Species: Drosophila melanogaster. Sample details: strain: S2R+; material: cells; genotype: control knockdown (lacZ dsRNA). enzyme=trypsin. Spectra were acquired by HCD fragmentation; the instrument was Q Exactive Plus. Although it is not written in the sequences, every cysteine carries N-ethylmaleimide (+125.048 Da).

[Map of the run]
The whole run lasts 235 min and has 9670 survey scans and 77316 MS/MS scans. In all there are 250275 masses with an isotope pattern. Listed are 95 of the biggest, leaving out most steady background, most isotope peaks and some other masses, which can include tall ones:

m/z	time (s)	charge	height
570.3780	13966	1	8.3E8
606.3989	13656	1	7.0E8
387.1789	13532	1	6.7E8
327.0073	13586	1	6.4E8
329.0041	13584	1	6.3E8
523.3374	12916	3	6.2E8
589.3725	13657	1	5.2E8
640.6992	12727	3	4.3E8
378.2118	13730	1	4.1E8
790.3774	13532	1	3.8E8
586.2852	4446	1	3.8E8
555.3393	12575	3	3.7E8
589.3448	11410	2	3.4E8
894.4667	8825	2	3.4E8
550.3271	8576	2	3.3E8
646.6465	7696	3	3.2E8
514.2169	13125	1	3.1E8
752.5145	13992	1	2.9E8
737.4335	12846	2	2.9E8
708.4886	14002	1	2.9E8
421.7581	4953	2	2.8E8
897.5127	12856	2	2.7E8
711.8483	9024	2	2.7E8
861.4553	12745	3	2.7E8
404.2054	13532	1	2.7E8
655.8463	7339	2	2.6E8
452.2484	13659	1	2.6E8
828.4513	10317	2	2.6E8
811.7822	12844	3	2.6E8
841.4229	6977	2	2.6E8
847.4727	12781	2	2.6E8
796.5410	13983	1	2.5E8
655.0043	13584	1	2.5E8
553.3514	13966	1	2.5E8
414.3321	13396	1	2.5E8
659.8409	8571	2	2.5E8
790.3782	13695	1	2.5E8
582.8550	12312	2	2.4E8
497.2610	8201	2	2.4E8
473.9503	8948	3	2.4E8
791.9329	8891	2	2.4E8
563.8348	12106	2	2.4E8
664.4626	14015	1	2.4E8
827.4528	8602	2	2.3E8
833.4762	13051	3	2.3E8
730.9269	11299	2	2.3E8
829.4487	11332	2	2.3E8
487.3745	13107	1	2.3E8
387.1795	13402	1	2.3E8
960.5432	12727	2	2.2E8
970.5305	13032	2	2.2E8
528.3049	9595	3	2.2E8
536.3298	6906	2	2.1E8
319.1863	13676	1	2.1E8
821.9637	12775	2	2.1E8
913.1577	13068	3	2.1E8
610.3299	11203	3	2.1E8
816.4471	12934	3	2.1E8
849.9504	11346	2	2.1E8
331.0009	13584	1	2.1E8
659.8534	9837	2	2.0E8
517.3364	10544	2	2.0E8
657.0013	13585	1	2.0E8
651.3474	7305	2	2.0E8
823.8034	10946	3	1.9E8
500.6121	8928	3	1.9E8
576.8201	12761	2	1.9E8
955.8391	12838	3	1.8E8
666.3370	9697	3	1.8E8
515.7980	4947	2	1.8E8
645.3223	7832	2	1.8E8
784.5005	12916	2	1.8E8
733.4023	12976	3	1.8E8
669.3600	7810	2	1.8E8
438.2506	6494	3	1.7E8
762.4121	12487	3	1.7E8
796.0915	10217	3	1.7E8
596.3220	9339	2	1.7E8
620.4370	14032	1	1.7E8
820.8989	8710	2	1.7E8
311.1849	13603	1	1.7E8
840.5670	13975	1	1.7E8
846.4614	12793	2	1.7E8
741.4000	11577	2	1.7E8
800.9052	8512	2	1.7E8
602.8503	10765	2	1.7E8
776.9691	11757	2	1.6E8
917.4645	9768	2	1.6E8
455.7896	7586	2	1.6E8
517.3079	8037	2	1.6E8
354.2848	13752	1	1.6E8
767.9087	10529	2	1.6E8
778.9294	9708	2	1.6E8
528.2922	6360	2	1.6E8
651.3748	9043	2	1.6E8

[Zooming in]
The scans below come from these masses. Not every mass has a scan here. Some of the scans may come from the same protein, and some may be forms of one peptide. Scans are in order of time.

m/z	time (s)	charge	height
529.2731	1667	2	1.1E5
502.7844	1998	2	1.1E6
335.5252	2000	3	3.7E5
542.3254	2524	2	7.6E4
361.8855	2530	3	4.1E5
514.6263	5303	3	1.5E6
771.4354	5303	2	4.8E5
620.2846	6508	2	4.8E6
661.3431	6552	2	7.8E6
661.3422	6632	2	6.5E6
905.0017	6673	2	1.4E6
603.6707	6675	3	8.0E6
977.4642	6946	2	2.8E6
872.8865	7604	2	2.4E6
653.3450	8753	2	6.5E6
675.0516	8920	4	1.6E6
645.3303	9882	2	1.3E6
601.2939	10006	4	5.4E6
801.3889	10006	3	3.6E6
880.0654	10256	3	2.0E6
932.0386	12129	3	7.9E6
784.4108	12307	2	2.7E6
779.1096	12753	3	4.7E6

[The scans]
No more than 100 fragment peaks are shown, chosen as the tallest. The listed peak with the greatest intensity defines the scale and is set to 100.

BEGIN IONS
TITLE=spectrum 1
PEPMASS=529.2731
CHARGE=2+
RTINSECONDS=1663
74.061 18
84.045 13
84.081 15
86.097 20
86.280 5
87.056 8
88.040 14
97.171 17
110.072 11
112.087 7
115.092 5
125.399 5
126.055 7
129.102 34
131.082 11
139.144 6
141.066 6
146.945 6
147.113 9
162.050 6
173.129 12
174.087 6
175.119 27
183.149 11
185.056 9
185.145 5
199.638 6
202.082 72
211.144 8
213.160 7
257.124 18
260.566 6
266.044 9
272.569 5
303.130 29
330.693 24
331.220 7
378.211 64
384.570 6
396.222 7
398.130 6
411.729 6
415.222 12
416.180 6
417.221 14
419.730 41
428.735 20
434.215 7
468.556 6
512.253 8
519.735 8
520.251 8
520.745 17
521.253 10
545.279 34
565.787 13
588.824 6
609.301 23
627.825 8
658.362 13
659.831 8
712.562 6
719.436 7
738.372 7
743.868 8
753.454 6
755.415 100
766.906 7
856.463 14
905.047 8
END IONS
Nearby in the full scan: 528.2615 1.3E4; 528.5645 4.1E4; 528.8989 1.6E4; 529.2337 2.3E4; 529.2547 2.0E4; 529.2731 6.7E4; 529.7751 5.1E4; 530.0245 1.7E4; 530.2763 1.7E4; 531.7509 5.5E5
ID: SNTPLQNQR (almost certain)
Source protein: Epidermal growth factor receptor pathway substrate clone 15, isoform A (Eps-15, Q9W111)
Annotation: 755.415: y6 | 202.082: b2 | 378.211: y6++ | 419.730: y7-H2O++ | 545.279: y4 | 303.130: b3 | 175.119: y1 | 86.097: Imm-L/I | 428.735: y7++ | 74.061: Imm-T | 856.463: y7 | 417.221: y3 | 658.362: y5 | 84.045: Imm-Q-NH3 | 183.149: internal PL-CO | 185.056: b2-NH3 | 87.056: Imm-N | 211.144: internal PL | 112.087: Imm-R-NH3 | 174.087: a2

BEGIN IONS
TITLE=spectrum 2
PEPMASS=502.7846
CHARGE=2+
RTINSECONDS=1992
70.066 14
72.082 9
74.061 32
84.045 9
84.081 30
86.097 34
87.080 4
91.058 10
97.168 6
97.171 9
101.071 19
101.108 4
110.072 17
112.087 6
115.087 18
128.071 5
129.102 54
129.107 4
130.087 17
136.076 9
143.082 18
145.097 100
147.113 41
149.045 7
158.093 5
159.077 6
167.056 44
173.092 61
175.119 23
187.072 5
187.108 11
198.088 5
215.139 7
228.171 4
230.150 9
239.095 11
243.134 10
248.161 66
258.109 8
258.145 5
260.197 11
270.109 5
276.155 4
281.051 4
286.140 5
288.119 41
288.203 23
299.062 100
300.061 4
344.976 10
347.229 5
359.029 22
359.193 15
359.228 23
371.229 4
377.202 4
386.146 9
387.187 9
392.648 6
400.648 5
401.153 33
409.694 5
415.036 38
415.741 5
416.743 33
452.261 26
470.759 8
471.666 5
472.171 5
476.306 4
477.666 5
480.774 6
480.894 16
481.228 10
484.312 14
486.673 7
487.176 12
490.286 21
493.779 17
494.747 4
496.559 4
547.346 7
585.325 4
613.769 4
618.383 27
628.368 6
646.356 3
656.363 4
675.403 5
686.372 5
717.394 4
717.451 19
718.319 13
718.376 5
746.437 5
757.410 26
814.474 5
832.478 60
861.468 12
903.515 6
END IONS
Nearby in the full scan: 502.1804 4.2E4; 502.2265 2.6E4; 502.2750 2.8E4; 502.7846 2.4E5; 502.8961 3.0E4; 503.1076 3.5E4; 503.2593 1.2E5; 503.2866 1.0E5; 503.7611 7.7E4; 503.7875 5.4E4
ID: TADVKLETK (almost certain)
Source protein: Epidermal growth factor receptor pathway substrate clone 15, isoform A (Eps-15, Q9W111)
Annotation: 145.097: a2 | 248.161: y2 | 173.092: b2 | 832.478: y7 | 129.102: y1-H2O | 147.113: y1 | 288.119: b3 | 86.097: Imm-L/I | 416.743: y7++ | 74.061: a1 | 84.081: Imm-K-NH3 | 618.383: y5 | 452.261: y8++ | 757.410: b7 | 359.228: y6++ | 490.286: y4 | 717.451: y6 | 130.087: y1-NH3 | 493.779: precursor-H2O++ | 359.193: y3-H2O | 243.134: internal LE | 72.082: Imm-V | 84.045: Imm-E-H2O | 230.150: y2-H2O | 387.187: b4 | 215.139: internal LE-CO | 903.515: y8 | 628.368: b6 | 159.077: internal AD-CO | 258.145: b5++ | 187.072: internal AD | 286.140: internal ADV | 270.109: b3-H2O | 814.474: y7-H2O | 228.171: internal VK | 101.108: Imm-K | 371.229: internal KLE | 377.202: y3

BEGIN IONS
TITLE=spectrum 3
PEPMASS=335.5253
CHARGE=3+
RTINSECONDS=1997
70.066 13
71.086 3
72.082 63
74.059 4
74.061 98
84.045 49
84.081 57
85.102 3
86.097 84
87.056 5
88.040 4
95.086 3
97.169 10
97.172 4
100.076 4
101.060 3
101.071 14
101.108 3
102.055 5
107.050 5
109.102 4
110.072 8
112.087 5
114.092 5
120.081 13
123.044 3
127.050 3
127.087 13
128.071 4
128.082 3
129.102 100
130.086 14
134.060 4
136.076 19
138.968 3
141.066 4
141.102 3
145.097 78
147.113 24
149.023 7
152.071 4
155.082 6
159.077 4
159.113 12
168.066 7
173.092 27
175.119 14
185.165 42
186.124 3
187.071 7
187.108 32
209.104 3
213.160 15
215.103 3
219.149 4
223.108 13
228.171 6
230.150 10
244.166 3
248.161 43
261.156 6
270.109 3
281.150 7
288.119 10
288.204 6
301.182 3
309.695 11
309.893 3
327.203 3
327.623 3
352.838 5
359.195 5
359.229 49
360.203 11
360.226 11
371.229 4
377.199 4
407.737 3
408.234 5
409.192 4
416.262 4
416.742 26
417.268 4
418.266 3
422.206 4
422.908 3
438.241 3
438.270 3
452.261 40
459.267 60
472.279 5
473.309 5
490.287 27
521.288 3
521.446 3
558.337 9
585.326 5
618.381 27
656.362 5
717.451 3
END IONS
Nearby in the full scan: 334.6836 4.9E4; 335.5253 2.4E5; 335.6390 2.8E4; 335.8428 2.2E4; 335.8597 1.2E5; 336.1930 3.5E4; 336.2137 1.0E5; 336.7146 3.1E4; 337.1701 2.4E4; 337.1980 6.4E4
The same neutral mass as scan 2, in a different charge state and at about the same time. Recurring here: scan 2's y1, y2, y4, y5, y6, y6++, y7++ and y8++.
ID: TADVKLETK (almost certain)
Source protein: Epidermal growth factor receptor pathway substrate clone 15, isoform A (Eps-15, Q9W111)
Annotation: 129.102: y1-H2O | 74.061: y1++ | 86.097: Imm-L/I | 145.097: a2 | 72.082: Imm-V | 84.081: Imm-K-NH3 | 84.045: Imm-E-H2O | 359.229: y6++ | 248.161: y2 | 452.261: y8++ | 187.108: internal DV-CO | 490.287: y4 | 618.381: y5 | 173.092: b2 | 416.742: y7++ | 147.113: y1 | 130.086: y1-NH3 | 309.695: y5++ | 288.119: b3 | 230.150: y2-H2O | 187.071: internal AD | 155.082: b2-H2O | 228.171: internal VK | 102.055: Imm-E | 472.279: y4-H2O | 359.195: y3-H2O | 88.040: Imm-D | 371.229: internal KLE | 159.077: internal AD-CO | 101.108: Imm-K | 717.451: y6 | 301.182: y5-NH3++ | 407.737: y7-H2O++ | 270.109: b3-H2O | 215.103: internal DV

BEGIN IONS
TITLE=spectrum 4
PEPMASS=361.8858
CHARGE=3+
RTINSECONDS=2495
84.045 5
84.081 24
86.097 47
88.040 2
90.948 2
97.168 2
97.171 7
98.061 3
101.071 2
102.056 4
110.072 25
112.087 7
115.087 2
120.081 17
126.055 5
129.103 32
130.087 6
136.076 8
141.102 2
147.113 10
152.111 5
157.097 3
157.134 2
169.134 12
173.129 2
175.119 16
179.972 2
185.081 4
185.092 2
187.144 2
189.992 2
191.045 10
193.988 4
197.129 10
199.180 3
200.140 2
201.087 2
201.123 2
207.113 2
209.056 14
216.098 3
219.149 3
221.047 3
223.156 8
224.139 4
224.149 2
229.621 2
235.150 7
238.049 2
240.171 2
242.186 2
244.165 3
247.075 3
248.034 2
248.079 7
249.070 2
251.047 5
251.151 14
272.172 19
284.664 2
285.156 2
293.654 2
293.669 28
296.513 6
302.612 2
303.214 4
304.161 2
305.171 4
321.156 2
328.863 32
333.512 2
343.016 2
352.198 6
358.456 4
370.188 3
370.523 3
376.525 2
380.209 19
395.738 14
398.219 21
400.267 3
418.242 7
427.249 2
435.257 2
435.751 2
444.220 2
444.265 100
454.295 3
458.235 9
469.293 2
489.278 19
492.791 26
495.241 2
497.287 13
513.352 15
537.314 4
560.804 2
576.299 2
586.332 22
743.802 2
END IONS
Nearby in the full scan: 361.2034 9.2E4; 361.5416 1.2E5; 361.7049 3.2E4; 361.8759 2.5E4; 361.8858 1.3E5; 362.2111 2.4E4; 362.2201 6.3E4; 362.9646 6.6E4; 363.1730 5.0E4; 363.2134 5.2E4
ID: VPPPRPAPPR (highly likely)
Source protein: Epidermal growth factor receptor pathway substrate clone 15, isoform A (Eps-15, Q9W111)
Annotation: 444.265: y8++ | 328.863: y9+++ | 492.791: y9++ | 272.172: y2 | 175.119: y1 | 395.738: y7++ | 169.134: a2 | 197.129: b2 | 112.087: Imm-R-NH3 | 352.198: y3-NH3 | 296.513: y8+++ | 537.314: y5 | 435.751: y8-NH3++
Likely interfering peptide: HIFVPADRK, 3+, precursor 361.54. Ions: 147.113: y1 | 251.151: b2 | 303.214: y2 | 398.219: b3 | 418.242: y3 | 489.278: y4 | 497.287: b4 | 586.332: y5

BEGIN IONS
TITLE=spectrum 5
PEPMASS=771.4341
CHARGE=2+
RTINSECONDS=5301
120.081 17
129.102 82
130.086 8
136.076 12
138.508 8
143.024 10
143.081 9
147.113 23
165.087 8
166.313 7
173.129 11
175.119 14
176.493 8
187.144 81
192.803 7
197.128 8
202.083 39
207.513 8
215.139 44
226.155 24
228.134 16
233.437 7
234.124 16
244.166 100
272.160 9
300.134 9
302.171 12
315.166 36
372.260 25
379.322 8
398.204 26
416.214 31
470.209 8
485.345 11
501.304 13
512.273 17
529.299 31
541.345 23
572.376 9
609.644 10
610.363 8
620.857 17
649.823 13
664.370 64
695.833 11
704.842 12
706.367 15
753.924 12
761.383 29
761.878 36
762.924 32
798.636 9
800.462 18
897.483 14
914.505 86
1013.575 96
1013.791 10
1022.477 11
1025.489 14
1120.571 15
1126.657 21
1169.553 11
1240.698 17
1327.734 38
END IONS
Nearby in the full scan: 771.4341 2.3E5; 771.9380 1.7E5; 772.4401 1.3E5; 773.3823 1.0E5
ID: TLSNIVNNNSIKPK (almost certain)
Source protein: Epidermal growth factor receptor pathway substrate clone 15, isoform A (Eps-15, Q9W111)
Annotation: 244.166: y2 | 1013.575: y9 | 914.505: y8 | 129.102: y1-H2O | 187.144: a2 | 664.370: y12++ | 215.139: b2 | 202.083: internal SN | 1327.734: y12 | 315.166: internal LSN | 762.924: precursor-NH3++ | 416.214: b4 | 529.299: b5 | 398.204: b4-H2O | 372.260: y3 | 226.155: y2-H2O | 147.113: y1 | 1126.657: y10 | 800.462: y7 | 1240.698: y11 | 512.273: b5-NH3 | 620.857: y11++ | 228.134: internal NI | 897.483: y8-NH3 | 501.304: a5 | 302.171: b3 | 485.345: y4 | 572.376: y5 | 130.086: y1-NH3 | 197.128: b2-H2O

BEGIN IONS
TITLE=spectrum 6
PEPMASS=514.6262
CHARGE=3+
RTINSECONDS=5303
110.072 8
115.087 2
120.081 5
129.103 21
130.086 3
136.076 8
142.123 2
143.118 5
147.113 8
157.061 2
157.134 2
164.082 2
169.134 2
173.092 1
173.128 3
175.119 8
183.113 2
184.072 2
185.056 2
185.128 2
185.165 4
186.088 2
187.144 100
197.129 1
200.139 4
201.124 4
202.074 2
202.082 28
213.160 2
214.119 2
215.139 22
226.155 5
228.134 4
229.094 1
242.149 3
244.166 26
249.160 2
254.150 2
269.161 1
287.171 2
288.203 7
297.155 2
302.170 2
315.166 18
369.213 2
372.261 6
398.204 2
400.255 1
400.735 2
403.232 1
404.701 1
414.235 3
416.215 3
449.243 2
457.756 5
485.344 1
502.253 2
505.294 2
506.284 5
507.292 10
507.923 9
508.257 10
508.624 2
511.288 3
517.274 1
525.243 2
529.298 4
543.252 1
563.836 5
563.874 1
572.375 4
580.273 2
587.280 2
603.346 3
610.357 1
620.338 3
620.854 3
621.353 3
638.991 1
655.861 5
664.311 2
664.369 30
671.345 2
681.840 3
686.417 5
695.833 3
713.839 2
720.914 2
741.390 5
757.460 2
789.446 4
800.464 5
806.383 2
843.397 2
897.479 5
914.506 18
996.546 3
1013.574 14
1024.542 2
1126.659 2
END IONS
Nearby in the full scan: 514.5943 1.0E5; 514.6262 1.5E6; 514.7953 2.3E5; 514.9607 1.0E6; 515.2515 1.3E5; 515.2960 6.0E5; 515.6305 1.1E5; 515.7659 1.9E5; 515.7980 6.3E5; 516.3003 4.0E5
Same neutral mass as scan 5, in a different charge state and at about the same time. Recurring here: that scan's y4, y5, y7, y8, y9, y10, y11++ and y12++.
ID: TLSNIVNNNSIKPK (almost certain)
Source protein: Epidermal growth factor receptor pathway substrate clone 15, isoform A (Eps-15, Q9W111)
Annotation: 187.144: a2 | 664.369: y12++ | 202.082: internal SN | 244.166: y2 | 215.139: b2 | 129.103: y1-H2O | 914.506: y8 | 315.166: internal LSN | 1013.574: y9 | 507.292: y9++ | 147.113: y1 | 372.261: y3 | 457.756: y8++ | 655.861: y12-NH3++ | 226.155: y2-H2O | 800.464: y7 | 563.836: y10++ | 897.479: y8-NH3 | 686.417: y6 | 572.375: y5 | 201.124: internal LS | 200.139: internal NI-CO | 228.134: internal NI | 185.165: internal IV-CO | 529.298: b5 | 621.353: y11++ isotope | 130.086: y1-NH3 | 173.128: internal LS-CO | 620.854: y11++ | 996.546: y9-NH3 | 416.215: b4 | 511.288: b5-H2O | 414.235: internal SNIV | 184.072: internal SN-H2O | 400.735: y7++ | 1126.659: y10 | 720.914: y13++ | 297.155: internal LSN-H2O | 214.119: internal VN | 183.113: internal LS-H2O | 302.170: b3 | 508.624: precursor-H2O+++ | 449.243: y8-NH3++ | 398.204: b4-H2O | 213.160: internal IV | 229.094: internal NN | 610.357: b6-H2O | 485.344: y4 | 197.129: b2-H2O

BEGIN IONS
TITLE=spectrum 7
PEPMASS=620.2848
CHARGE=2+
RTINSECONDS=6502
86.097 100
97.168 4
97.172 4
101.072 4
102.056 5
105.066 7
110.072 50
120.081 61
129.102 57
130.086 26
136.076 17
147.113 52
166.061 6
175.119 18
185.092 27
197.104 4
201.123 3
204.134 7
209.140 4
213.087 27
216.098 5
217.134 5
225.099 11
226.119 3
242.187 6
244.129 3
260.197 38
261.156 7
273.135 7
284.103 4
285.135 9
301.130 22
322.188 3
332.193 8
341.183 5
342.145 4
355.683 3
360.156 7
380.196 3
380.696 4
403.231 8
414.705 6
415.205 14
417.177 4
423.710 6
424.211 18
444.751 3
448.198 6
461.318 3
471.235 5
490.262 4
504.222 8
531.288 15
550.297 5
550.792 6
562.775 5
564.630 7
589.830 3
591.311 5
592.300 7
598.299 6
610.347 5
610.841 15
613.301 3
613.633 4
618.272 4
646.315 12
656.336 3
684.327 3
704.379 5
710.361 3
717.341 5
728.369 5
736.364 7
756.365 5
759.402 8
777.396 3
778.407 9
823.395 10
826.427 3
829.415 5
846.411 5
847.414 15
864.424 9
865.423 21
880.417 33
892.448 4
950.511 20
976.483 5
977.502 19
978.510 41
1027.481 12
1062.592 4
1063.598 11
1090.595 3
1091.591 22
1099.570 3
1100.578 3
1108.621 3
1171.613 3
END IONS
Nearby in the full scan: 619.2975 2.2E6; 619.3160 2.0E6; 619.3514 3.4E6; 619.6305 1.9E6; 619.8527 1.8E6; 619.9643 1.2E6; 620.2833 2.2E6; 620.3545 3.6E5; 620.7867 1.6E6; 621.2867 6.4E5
ID: DPFGSDAFAANK (almost certain)
Source protein: Epidermal growth factor receptor pathway substrate clone 15, isoform A (Eps-15, Q9W111)
Annotation: 120.081: Imm-F | 129.102: y1-H2O | 147.113: y1 | 880.417: y9 | 185.092: a2 | 213.087: b2 | 130.086: y1-NH3 | 1027.481: y10 | 823.395: y8 | 332.193: y3 | 403.231: y4 | 360.156: b3 | 736.364: y7 | 261.156: y2 | 550.297: y5 | 562.775: y11++ | 417.177: b4 | 342.145: b3-H2O | 244.129: y2-NH3
Likely interfering peptide: HSVFM[Oxidation]VYFTHTGTQGK, 3+, precursor 619.30. Ions: 204.134: y2 | 225.099: b2 | 471.235: b4 | 490.262: y5 | 591.311: y6 | 618.272: b5 | 717.341: b6 | 728.369: y7 | 829.415: y8 | 976.483: y9

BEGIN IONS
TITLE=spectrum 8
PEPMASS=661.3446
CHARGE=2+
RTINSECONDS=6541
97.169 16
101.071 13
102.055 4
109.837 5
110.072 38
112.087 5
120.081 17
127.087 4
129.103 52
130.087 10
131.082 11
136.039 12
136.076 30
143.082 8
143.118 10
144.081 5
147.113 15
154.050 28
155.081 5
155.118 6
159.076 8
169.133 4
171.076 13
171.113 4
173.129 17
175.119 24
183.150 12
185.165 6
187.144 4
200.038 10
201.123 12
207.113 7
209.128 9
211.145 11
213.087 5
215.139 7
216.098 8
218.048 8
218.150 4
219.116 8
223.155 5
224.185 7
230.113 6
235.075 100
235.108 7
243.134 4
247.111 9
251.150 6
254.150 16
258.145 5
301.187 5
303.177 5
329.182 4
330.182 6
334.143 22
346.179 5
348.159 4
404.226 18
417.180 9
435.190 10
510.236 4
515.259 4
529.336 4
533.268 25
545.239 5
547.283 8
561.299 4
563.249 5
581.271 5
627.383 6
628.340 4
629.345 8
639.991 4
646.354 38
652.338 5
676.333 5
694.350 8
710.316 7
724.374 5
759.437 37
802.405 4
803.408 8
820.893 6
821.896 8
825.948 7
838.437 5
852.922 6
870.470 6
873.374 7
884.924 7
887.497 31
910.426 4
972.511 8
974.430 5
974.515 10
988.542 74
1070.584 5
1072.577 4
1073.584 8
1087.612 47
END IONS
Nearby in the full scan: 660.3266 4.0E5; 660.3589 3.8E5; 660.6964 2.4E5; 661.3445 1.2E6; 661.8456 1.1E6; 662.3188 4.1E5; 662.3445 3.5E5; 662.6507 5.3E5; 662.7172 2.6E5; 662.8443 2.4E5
ID: SM[Oxidation]VTQLLETQR (almost certain)
Source protein: Epidermal growth factor receptor pathway substrate clone 15, isoform A (Eps-15, Q9W111)
Annotation: 235.075: b2 | 988.542: y8 | 1087.612: y9 | 646.354: y5 | 759.437: y6 | 887.497: y7 | 533.268: y4 | 175.119: y1 | 334.143: b3 | 404.226: y3 | 173.129: internal VT-CO | 101.071: Imm-Q | 171.076: b2-CH4SO | 201.123: internal VT | 435.190: b4 | 417.180: b4-H2O | 247.111: internal M[Oxidation]V | 219.116: internal M[Oxidation]V-CO | 629.345: precursor-CH4SO++ | 215.139: internal LE-CO | 230.113: internal TQ | 870.470: y7-NH3 | 545.239: b5-H2O | 1070.584: y9-NH3 | 112.087: Imm-R-NH3 | 563.249: b5 | 303.177: y2 | 676.333: b6 | 652.338: precursor-H2O++ | 515.259: y4-H2O | 243.134: internal LE | 348.159: internal M[Oxidation]VT | 329.182: internal VTQ | 628.340: y5-H2O | 102.055: Imm-E
Likely interfering peptide: FSLTYEASM[Oxidation]TR, 2+, precursor 661.31. Ions: 235.108: b2 | 510.236: y4 | 581.271: y5 | 710.316: y6 | 873.374: y7 | 974.430: y8

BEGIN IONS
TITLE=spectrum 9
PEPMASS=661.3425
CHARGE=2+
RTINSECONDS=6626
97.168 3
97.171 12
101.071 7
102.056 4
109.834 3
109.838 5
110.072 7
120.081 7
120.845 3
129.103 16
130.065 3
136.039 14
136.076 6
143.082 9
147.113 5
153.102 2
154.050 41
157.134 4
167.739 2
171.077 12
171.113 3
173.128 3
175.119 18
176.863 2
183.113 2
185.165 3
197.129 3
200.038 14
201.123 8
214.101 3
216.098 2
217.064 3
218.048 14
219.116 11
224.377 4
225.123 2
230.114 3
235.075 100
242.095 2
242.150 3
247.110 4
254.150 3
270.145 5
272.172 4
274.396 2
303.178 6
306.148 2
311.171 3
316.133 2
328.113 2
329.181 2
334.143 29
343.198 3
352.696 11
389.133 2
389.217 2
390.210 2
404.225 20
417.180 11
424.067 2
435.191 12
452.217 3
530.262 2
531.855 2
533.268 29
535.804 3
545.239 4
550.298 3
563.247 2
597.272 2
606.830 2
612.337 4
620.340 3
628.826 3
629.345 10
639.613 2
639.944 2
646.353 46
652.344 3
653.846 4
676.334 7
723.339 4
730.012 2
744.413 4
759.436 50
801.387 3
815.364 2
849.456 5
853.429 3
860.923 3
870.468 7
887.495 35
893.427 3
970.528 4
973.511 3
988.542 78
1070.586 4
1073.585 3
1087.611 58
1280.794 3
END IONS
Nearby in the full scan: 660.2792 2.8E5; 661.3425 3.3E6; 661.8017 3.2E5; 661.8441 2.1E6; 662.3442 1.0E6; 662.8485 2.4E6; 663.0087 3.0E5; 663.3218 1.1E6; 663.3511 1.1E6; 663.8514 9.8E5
The same precursor as scan 8. Shared peaks include that scan's y2, y3, y4, y5, y6, y7, y8 and y9.
ID: SM[Oxidation]VTQLLETQR (almost certain)
Source protein: Epidermal growth factor receptor pathway substrate clone 15, isoform A (Eps-15, Q9W111)
Annotation: 235.075: b2 | 988.542: y8 | 1087.611: y9 | 759.436: y6 | 646.353: y5 | 887.495: y7 | 334.143: b3 | 533.268: y4 | 404.225: y3 | 175.119: y1 | 171.077: b2-CH4SO | 435.191: b4 | 417.180: b4-H2O | 219.116: internal M[Oxidation]V-CO | 629.345: precursor-CH4SO++ | 201.123: internal VT | 101.071: Imm-Q | 870.468: y7-NH3 | 676.334: b6 | 303.178: y2 | 270.145: b3-CH4SO | 970.528: y8-H2O | 247.110: internal M[Oxidation]V | 545.239: b5-H2O | 102.056: Imm-E | 612.337: b6-CH4SO | 1070.586: y9-NH3 | 217.064: b2-H2O | 230.114: internal TQ | 343.198: internal TQL | 652.344: precursor-H2O++ | 173.128: internal VT-CO | 242.150: internal QL | 311.171: internal VTQ-H2O | 306.148: a3 | 563.247: b5 | 183.113: internal VT-H2O | 329.181: internal VTQ | 316.133: b3-H2O

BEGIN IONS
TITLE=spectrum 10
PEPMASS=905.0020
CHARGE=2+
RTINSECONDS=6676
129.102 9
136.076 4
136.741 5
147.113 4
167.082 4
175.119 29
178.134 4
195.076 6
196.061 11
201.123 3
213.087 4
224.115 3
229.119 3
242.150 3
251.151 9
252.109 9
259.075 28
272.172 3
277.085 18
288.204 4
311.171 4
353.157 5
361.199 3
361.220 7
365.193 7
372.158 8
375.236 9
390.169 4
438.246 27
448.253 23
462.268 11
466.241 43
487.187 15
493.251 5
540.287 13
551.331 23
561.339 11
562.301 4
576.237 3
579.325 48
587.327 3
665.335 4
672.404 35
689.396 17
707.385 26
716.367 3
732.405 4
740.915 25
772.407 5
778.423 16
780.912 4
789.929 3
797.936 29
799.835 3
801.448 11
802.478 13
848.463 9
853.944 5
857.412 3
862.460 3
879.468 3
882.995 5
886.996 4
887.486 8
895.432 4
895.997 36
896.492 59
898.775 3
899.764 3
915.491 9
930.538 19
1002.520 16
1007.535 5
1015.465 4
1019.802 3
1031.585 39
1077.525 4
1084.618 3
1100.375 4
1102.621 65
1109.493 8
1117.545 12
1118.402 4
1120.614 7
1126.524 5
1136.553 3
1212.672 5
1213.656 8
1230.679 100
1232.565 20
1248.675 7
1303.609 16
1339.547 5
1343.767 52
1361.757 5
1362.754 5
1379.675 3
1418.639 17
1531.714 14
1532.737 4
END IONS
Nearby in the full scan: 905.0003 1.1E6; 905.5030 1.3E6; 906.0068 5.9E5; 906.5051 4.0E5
ID: LTNHLQATQLQISSVR (almost certain)
Source protein: Epidermal growth factor receptor pathway substrate clone 15, isoform A (Eps-15, Q9W111)
Annotation: 1230.679: y11 | 1102.621: y10 | 896.492: precursor-NH3++ | 1343.767: y12 | 579.325: b5 | 466.241: b4 | 1031.585: y9 | 895.997: precursor-H2O++ | 797.936: y14++ | 175.119: y1 | 438.246: a4 | 707.385: b6 | 740.915: y13++ | 551.331: a5 | 448.253: y4 | 930.538: y8 | 689.396: y6 | 778.423: b7 | 802.478: y7 | 561.339: y5 | 251.151: internal HL | 252.109: internal NH | 848.463: y15++ | 1213.656: y11-NH3 | 1120.614: b10 | 365.193: internal NHL | 361.220: y3 | 1248.675: b11 | 1007.535: b9 | 1212.672: y11-H2O | 353.157: internal TNH | 493.251: internal NHLQ | 1362.754: b12 isotope | 1361.757: b12 | 732.405: y13-NH3++ | 311.171: b3-H2O | 562.301: b5-NH3 | 201.123: internal IS | 224.115: internal NH-CO | 879.468: b8 | 242.150: internal LQ | 1084.618: y10-H2O

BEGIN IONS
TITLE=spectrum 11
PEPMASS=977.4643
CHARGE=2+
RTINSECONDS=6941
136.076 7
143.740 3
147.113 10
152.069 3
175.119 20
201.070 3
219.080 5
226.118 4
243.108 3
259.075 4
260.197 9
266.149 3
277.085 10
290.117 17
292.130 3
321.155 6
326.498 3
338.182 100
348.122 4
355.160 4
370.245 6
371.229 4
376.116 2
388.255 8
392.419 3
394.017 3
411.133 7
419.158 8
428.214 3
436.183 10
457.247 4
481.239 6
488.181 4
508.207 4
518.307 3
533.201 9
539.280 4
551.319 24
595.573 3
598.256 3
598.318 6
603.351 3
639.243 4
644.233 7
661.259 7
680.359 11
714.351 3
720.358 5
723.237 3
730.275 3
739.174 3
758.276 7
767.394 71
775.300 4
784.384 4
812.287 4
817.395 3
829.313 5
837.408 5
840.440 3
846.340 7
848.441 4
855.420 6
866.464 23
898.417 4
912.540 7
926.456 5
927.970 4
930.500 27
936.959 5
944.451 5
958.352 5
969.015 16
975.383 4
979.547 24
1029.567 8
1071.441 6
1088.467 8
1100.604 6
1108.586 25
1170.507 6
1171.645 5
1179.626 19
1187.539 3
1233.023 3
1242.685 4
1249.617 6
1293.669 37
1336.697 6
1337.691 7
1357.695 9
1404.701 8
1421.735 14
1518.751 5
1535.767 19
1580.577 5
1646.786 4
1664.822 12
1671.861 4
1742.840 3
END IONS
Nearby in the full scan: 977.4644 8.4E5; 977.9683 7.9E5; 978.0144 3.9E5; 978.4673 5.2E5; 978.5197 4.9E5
ID: AAM[Oxidation]ENQNAELVSEYQLK (almost certain)
Source protein: Epidermal growth factor receptor pathway substrate clone 15, isoform A (Eps-15, Q9W111)
Annotation: 767.394: y6 | 1293.669: y11 | 1108.586: y9 | 551.319: y4 | 979.547: y8 | 866.464: y7 | 1535.767: y13 | 1179.626: y10 | 290.117: b3 | 1421.735: y12 | 1664.822: y14 | 680.359: y5 | 277.085: internal M[Oxidation]E | 147.113: y1 | 260.197: y2 | 533.201: b5 | 388.255: y3 | 1404.701: y12-NH3 | 1088.467: b10 | 419.158: b4 | 846.340: b8 | 661.259: b6 | 758.276: b7-NH3 | 136.076: Imm-Y | 644.233: b6-NH3 | 1170.507: b11-NH3 | 370.245: y3-H2O | 1071.441: b10-NH3 | 829.313: b8-NH3 | 958.352: b9-NH3 | 219.080: internal AM[Oxidation] | 1518.751: y13-NH3 | 775.300: b7 | 355.160: b4-CH4SO | 975.383: b9 | 226.118: b3-CH4SO | 371.229: y3-NH3 | 1646.786: y14-H2O | 348.122: internal AM[Oxidation]E | 508.207: internal SEYQ | 259.075: internal M[Oxidation]E-H2O | 1187.539: b11 | 428.214: internal NAEL | 292.130: internal YQ | 243.108: internal NQ

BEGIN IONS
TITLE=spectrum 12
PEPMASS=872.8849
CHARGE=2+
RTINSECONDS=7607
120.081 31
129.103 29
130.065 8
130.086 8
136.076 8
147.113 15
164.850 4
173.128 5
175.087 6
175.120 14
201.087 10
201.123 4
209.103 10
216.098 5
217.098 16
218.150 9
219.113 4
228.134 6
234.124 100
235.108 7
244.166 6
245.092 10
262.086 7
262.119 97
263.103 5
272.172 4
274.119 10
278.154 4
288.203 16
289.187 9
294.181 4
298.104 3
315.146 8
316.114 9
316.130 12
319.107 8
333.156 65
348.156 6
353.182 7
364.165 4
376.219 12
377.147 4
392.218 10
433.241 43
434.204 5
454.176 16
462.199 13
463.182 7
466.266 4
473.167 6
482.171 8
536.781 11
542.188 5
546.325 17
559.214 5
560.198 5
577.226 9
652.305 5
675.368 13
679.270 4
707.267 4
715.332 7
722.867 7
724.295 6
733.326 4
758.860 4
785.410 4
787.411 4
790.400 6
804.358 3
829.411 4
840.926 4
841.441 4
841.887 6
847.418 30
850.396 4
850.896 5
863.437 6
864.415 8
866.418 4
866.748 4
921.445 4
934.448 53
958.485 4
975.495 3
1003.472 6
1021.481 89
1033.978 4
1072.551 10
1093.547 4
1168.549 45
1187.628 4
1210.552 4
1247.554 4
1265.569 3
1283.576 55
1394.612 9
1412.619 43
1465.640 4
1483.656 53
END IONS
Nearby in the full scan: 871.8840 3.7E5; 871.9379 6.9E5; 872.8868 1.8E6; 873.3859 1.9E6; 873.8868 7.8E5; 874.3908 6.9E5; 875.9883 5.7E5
ID: NFAEDFSSGDEIGSAAK (almost certain)
Source protein: Epidermal growth factor receptor pathway substrate clone 15, isoform A (Eps-15, Q9W111)
Annotation: 234.124: a2 | 262.119: b2 | 1021.481: y11 | 333.156: b3 | 1283.576: y13 | 934.448: y10 | 1483.656: y15 | 1168.549: y12 | 1412.619: y14 | 433.241: y5 | 120.081: Imm-F | 847.418: y9 | 129.103: y1-H2O | 546.325: y6 | 217.098: internal FS-H2O | 147.113: y1 | 462.199: b4 | 675.368: y7 | 376.219: y4 | 316.130: b3-NH3 | 245.092: b2-NH3 | 201.087: internal AE | 289.187: y3 | 218.150: y2 | 577.226: b5 | 1394.612: y14-H2O | 316.114: internal AED | 315.146: b3-H2O | 130.086: y1-NH3 | 463.182: internal FAED | 235.108: internal FS | 790.400: y8 | 724.295: b6 | 1003.472: y11-H2O | 348.156: internal FAE | 216.098: internal GSA | 263.103: internal DF | 560.198: b5-NH3 | 434.204: a4 | 559.214: b5-H2O | 219.113: internal FA | 201.123: y2-NH3 | 707.267: b6-NH3 | 733.326: y15-H2O++ | 1465.640: y15-H2O | 829.411: y9-H2O | 1265.569: y13-H2O | 298.104: internal AED-H2O

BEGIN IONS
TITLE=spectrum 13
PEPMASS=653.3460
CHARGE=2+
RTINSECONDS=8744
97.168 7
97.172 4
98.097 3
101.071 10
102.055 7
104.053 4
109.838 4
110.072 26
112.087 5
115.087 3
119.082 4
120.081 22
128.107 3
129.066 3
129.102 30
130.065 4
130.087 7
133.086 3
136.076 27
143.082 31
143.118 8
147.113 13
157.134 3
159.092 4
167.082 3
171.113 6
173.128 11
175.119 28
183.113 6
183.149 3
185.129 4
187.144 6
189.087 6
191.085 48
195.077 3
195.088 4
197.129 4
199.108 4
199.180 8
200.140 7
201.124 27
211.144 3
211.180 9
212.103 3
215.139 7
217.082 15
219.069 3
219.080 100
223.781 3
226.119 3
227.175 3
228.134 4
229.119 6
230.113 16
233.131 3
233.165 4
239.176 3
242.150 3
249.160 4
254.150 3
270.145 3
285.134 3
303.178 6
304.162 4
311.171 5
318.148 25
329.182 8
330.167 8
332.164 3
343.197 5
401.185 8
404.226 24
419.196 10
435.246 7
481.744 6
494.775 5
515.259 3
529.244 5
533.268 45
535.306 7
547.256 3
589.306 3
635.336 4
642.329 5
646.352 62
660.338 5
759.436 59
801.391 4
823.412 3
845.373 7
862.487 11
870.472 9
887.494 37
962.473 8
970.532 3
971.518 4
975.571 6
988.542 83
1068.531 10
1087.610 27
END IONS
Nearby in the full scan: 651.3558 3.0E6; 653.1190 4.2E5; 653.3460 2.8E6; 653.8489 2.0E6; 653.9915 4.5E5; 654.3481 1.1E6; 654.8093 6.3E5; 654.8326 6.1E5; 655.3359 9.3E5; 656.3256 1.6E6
Relative to scan 9, this peptide measures about 15.99 Da lighter. Recurring here: scan 9's y2, y3, y4, y5, y6, y7, y8 and y9. Moved by the same mass: that scan's b2 to 219.080, b3 to 318.148, b4 to 419.196, b5 to 547.256, b6 to 660.338.
ID: SMVTQLLETQR (almost certain)
Source protein: Epidermal growth factor receptor pathway substrate clone 15, isoform A (Eps-15, Q9W111)
Annotation: 219.080: b2 | 988.542: y8 | 646.352: y5 | 759.436: y6 | 191.085: a2 | 533.268: y4 | 887.494: y7 | 175.119: y1 | 1087.610: y9 | 201.124: internal VT | 318.148: b3 | 404.226: y3 | 230.113: internal TQ | 173.128: internal VT-CO | 419.196: b4 | 101.071: Imm-Q | 870.472: y7-NH3 | 401.185: b4-H2O | 329.182: internal VTQ | 199.180: internal LL-CO | 102.055: Imm-E | 535.306: y9-H2O++ | 435.246: y7-H2O++ | 303.178: y2 | 183.113: internal VT-H2O | 343.197: internal TQL | 494.775: y8++ | 311.171: internal VTQ-H2O | 660.338: b6 | 529.244: b5-H2O | 112.087: Imm-R-NH3 | 642.329: b6-H2O | 104.053: Imm-M | 971.518: y8-NH3 | 212.103: internal TQ-H2O | 332.164: internal MVT | 547.256: b5 | 242.150: internal QL | 515.259: y4-H2O | 970.532: y8-H2O | 227.175: internal LL

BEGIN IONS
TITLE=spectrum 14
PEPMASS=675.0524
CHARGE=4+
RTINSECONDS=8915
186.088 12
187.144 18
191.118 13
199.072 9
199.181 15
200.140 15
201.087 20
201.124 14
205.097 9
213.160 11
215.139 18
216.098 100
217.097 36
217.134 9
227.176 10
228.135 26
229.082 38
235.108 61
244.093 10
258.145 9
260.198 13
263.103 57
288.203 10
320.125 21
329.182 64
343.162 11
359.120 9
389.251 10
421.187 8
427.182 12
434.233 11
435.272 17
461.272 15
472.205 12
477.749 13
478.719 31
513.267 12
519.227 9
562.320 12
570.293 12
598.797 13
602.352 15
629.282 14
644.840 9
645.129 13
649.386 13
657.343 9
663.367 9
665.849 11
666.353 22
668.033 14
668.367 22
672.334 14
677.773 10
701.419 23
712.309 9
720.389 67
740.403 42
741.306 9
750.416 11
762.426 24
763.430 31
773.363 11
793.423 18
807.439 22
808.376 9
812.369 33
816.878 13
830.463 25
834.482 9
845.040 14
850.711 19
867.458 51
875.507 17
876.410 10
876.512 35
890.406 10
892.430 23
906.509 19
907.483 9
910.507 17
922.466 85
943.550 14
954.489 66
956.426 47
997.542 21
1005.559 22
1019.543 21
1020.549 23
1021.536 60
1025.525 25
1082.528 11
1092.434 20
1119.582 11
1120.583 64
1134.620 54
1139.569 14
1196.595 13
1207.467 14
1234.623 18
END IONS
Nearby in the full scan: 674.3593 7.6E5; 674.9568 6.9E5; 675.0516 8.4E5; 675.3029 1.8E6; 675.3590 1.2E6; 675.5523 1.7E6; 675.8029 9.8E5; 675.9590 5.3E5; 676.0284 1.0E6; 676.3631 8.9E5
ID: FDGFEAHNFSSDFGNASFGTTGKEK (almost certain)
Source protein: Epidermal growth factor receptor pathway substrate clone 15, isoform A (Eps-15, Q9W111)
Annotation: 720.389: y7 | 954.489: y9 | 235.108: a2 | 263.103: b2 | 867.458: y8 | 812.369: y23+++ | 1025.525: y10 | 320.125: b3 | 850.711: y24+++ | 461.272: y4 | 672.334: y13++ | 1139.569: y11 | 816.878: y16++ | 598.797: y12++ | 1196.595: y12 | 477.749: y9++ | 562.320: y5 | 513.267: y10++ | 570.293: y11++ | 773.363: y15++ | 434.233: y8++ | 890.406: y17++ | 677.773: b12++ | 258.145: y2-H2O | 663.367: y6

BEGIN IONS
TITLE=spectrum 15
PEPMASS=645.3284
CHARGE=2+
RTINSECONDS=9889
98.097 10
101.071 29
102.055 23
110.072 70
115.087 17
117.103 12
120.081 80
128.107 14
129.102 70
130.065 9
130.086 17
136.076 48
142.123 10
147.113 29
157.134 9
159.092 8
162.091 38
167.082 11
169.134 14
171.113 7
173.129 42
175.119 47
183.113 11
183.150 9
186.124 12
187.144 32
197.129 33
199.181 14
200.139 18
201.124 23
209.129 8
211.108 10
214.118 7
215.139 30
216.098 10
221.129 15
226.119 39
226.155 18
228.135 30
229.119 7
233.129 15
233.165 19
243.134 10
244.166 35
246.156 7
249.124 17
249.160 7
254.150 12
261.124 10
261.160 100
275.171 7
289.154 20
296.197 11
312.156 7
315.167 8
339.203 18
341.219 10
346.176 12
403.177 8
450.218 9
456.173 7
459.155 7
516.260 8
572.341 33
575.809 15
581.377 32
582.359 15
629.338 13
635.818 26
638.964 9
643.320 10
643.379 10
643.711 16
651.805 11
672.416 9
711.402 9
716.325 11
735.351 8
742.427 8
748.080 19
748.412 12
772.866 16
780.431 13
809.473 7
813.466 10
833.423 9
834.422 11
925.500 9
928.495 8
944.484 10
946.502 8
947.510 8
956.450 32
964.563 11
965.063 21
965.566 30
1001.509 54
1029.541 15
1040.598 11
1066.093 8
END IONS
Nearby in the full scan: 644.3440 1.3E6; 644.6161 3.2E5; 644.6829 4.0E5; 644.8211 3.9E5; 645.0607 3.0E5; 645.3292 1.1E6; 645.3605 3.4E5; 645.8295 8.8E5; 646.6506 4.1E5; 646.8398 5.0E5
ID: QMTDALLICR selected as M+1 (highly likely)
Source protein: Epidermal growth factor receptor pathway substrate clone 15, isoform A (Eps-15, Q9W111)
Annotation: 175.119: y1 | 101.071: a1 | 635.818: precursor-H2O++ | 1029.541: y8 | 813.466: y6 | 928.495: y7 | 516.260: y3 | 742.427: y5 | 403.177: y2 | 459.155: b4-NH3

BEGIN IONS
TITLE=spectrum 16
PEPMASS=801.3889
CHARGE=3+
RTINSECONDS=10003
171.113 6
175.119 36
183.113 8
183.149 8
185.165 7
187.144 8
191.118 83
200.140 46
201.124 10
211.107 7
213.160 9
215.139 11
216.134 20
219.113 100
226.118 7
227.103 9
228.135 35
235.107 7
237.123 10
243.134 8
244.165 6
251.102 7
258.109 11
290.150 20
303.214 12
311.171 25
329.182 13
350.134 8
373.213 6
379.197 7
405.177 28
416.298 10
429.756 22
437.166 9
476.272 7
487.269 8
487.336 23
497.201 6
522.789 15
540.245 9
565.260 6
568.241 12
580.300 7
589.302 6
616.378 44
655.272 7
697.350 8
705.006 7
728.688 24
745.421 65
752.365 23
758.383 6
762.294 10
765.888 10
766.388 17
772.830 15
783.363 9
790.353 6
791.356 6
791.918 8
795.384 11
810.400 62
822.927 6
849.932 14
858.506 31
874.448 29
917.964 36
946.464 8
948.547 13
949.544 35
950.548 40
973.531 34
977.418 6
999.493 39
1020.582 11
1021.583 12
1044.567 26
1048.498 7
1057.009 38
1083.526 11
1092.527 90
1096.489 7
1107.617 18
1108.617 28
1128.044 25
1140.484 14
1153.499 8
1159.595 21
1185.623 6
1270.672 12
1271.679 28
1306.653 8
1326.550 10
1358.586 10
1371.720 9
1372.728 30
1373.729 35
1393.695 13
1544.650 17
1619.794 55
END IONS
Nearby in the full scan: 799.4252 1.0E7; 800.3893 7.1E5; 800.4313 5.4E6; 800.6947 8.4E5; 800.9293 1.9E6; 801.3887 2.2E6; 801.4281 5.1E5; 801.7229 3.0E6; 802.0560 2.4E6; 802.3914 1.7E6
ID: FAADYSKPESFDADLEEALKR (almost certain)
Source protein: Epidermal growth factor receptor pathway substrate clone 15, isoform A (Eps-15, Q9W111)
Annotation: 219.113: b2 | 1092.527: y19++ | 191.118: a2 | 745.421: y6 | 810.400: y14++ | 1619.794: y14 | 200.140: y3-NH3++ | 616.378: y5 | 999.493: y17++ | 1057.009: y18++ | 917.964: y16++ | 175.119: y1 | 973.531: y8 | 858.506: y7 | 874.448: y15++ | 405.177: b4 | 1044.567: y9 | 1128.044: y20++ | 728.688: y19+++ | 752.365: y20+++ | 487.336: y4 | 429.756: y7++ | 1159.595: y10 | 216.134: internal SK | 290.150: b3 | 1544.650: b14 | 522.789: y9++ | 772.830: b14++ | 1393.695: y12 | 303.214: y2 | 568.241: b5 | 215.139: internal LE-CO | 258.109: internal AAD | 795.384: precursor-H2O+++ | 1083.526: y19-H2O++ | 1358.586: b12 | 416.298: y3 | 540.245: a5 | 783.363: b7 | 227.103: internal PE | 437.166: internal ADYS | 487.269: y8++ | 350.134: internal ADY | 1306.653: y11 | 243.134: internal LE | 697.350: y12++ | 1096.489: b10 | 379.197: internal YSK | 655.272: b6 | 235.107: internal SF | 705.006: y18+++ | 1048.498: y18-NH3++ | 251.102: internal YS | 580.300: y10++ | 373.213: y6++

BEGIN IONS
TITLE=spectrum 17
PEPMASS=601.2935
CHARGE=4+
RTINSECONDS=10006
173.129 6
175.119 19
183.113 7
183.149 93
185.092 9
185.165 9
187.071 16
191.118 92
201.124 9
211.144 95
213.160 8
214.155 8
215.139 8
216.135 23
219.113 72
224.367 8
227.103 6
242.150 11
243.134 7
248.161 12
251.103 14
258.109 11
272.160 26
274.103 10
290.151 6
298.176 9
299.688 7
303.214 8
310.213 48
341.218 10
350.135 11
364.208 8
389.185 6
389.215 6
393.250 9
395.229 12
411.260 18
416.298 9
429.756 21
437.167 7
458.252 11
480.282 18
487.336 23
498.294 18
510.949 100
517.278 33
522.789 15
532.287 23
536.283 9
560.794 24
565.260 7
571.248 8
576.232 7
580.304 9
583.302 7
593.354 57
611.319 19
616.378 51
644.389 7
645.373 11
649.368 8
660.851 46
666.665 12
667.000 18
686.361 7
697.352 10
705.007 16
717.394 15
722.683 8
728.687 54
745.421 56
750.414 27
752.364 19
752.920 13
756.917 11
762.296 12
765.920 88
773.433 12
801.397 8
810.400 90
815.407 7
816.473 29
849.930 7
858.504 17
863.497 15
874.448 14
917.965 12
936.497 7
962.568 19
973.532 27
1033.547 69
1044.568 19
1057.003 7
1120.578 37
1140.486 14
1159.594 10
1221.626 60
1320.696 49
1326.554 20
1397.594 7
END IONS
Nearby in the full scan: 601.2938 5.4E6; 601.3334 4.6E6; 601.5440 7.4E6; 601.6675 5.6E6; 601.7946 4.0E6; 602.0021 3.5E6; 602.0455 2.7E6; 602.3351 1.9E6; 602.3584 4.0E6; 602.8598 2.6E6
The same neutral mass as scan 16, at another charge and at about the same time. The peaks in common include scan 16's y12++, y14++, y15++, y16++, y18++, y18+++, y19+++ and y20+++.
ID: FAADYSKPESFDADLEEALKR (almost certain)
Source protein: Epidermal growth factor receptor pathway substrate clone 15, isoform A (Eps-15, Q9W111)
Annotation: 191.118: a2 | 810.400: y14++ | 219.113: b2 | 745.421: y6 | 728.687: y19+++ | 616.378: y5 | 973.532: y8 | 487.336: y4 | 429.756: y7++ | 1044.568: y9 | 752.364: y20+++ | 175.119: y1 | 667.000: y17+++ isotope | 858.504: y7 | 705.007: y18+++ | 522.789: y9++ | 874.448: y15++ | 666.665: y17+++ | 917.965: y16++ | 350.135: internal ADY | 258.109: internal AAD | 697.352: y12++ | 1159.594: y10 | 416.298: y3 | 580.304: y10++ | 364.208: y6-H2O++ | 303.214: y2 | 801.397: y14-H2O++ | 583.302: y15+++ | 437.167: internal ADYS | 299.688: y5-H2O++ | 576.232: internal PESFD | 1057.003: y18++ | 290.151: b3

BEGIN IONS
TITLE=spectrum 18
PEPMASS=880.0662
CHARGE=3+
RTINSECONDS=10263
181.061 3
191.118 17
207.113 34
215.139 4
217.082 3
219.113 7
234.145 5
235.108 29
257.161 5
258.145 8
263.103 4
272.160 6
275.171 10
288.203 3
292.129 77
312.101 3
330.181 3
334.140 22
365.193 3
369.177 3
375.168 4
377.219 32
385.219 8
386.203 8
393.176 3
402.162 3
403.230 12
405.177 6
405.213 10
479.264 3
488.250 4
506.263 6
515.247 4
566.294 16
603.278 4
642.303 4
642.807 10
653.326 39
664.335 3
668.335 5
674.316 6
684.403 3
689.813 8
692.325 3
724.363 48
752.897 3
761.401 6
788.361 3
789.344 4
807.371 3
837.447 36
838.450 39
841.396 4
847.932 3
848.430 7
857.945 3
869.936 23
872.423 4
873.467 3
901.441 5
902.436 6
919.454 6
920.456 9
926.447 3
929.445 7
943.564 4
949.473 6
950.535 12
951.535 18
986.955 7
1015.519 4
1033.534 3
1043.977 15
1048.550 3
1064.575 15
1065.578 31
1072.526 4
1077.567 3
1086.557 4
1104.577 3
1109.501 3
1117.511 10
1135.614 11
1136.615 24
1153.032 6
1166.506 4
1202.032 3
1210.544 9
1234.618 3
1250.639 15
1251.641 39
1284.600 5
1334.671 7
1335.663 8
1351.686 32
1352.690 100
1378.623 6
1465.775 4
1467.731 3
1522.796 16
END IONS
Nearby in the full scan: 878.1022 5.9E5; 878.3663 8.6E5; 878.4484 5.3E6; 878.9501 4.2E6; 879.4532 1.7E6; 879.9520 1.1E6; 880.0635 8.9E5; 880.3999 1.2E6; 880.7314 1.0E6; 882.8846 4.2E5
ID: AFDAFNDNFEDQFKTSPNANFAK (almost certain)
Source protein: Epidermal growth factor receptor pathway substrate clone 15, isoform A (Eps-15, Q9W111)
Annotation: 1352.690: y12 | 377.219: internal FKT | 334.140: b3 | 191.118: a2 | 1043.977: y18++ | 1117.511: y19++ | 1210.544: y21++ | 1335.663: y12-NH3 | 848.430: y8 | 929.445: y16++ | 986.955: y17++ | 1334.671: y12-H2O | 219.113: b2 | 761.401: y7 | 405.177: b4 | 1153.032: y20++ | 949.473: y9 | 668.335: y12-NH3++ | 872.423: y15++ | 1467.731: y13 | 807.371: y21+++ | 664.335: y6 | 1077.567: y10 | 479.264: y4 | 1202.032: b21-H2O++

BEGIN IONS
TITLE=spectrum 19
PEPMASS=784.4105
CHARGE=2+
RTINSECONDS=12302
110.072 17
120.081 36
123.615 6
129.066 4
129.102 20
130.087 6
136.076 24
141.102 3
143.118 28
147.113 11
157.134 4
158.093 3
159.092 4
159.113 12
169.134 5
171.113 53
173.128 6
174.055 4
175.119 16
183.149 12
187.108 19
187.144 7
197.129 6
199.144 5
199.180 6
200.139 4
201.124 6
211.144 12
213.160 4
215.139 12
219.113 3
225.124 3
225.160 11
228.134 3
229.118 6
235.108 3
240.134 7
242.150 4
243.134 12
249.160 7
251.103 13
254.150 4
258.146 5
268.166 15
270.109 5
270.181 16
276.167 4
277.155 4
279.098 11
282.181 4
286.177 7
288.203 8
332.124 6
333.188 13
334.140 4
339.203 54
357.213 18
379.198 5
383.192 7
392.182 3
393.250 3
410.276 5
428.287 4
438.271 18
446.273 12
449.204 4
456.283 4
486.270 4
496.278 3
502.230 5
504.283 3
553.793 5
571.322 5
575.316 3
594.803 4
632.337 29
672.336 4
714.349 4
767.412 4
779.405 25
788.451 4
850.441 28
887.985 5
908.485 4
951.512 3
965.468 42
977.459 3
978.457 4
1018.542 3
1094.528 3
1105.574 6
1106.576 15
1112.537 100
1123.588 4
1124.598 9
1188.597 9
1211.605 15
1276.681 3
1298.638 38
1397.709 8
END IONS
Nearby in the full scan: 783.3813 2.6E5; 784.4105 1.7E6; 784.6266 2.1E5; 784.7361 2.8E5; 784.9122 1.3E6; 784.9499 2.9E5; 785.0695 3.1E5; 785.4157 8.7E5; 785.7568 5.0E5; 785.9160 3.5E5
ID: AVVSVFDAFGEIGTR (almost certain)
Source protein: Epidermal growth factor receptor pathway substrate clone 15, isoform A (Eps-15, Q9W111)
Annotation: 1112.537: y10 | 339.203: b4-H2O | 171.113: b2 | 965.468: y9 | 1298.638: y12 | 120.081: Imm-F | 632.337: y6 | 850.441: y8 | 143.118: a2 | 779.405: y7 | 187.108: internal VS | 357.213: b4 | 438.271: b5-H2O | 175.119: y1 | 270.181: b3 | 268.166: internal VVS-H2O | 1211.605: y11 | 333.188: y3 | 215.139: internal EI-CO | 159.113: internal VS-CO | 243.134: internal EI | 446.273: y4 | 1397.709: y13 | 286.177: internal VVS | 199.144: internal VV | 456.283: b5 | 334.140: internal FDA | 276.167: y2 | 428.287: a5 | 449.204: internal SVFD | 575.316: y5 | 225.124: internal EI-H2O | 1094.528: y10-H2O | 219.113: internal AF | 158.093: y1-NH3

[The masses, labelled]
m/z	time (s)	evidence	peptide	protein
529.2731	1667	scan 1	SNTPLQNQR	Eps-15
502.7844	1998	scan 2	TADVKLETK	Eps-15
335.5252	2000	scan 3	TADVKLETK	Eps-15
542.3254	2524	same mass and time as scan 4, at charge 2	VPPPRPAPPR	Eps-15
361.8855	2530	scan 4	VPPPRPAPPR	Eps-15
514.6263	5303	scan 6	TLSNIVNNNSIKPK	Eps-15
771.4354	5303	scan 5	TLSNIVNNNSIKPK	Eps-15
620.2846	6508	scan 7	DPFGSDAFAANK	Eps-15
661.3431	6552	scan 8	SM[Oxidation]VTQLLETQR	Eps-15
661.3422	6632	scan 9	SM[Oxidation]VTQLLETQR	Eps-15
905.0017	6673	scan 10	LTNHLQATQLQISSVR	Eps-15
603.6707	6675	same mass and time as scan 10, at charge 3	LTNHLQATQLQISSVR	Eps-15
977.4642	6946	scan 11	AAM[Oxidation]ENQNAELVSEYQLK	Eps-15
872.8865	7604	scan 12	NFAEDFSSGDEIGSAAK	Eps-15
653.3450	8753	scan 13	SMVTQLLETQR	Eps-15
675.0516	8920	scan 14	FDGFEAHNFSSDFGNASFGTTGKEK	Eps-15
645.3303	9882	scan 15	QMTDALLICR selected as M+1	Eps-15
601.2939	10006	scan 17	FAADYSKPESFDADLEEALKR	Eps-15
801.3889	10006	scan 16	FAADYSKPESFDADLEEALKR	Eps-15
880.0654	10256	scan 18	AFDAFNDNFEDQFKTSPNANFAK	Eps-15
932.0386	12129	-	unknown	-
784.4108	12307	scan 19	AVVSVFDAFGEIGTR	Eps-15
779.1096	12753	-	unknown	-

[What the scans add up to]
- Scans 1, 2, 3, 4, 5, 6, 7, 8, 9, 10, 11, 12, 13, 14, 15, 16, 17, 18 and 19: 14 peptides of Epidermal growth factor receptor pathway substrate clone 15, isoform A (Eps-15, Q9W111). These scans cover residues 567-620, 710-721, 779-788, 934-966, 1019-1049, 1162-1209 and 1228-1248 of its 1253 residues.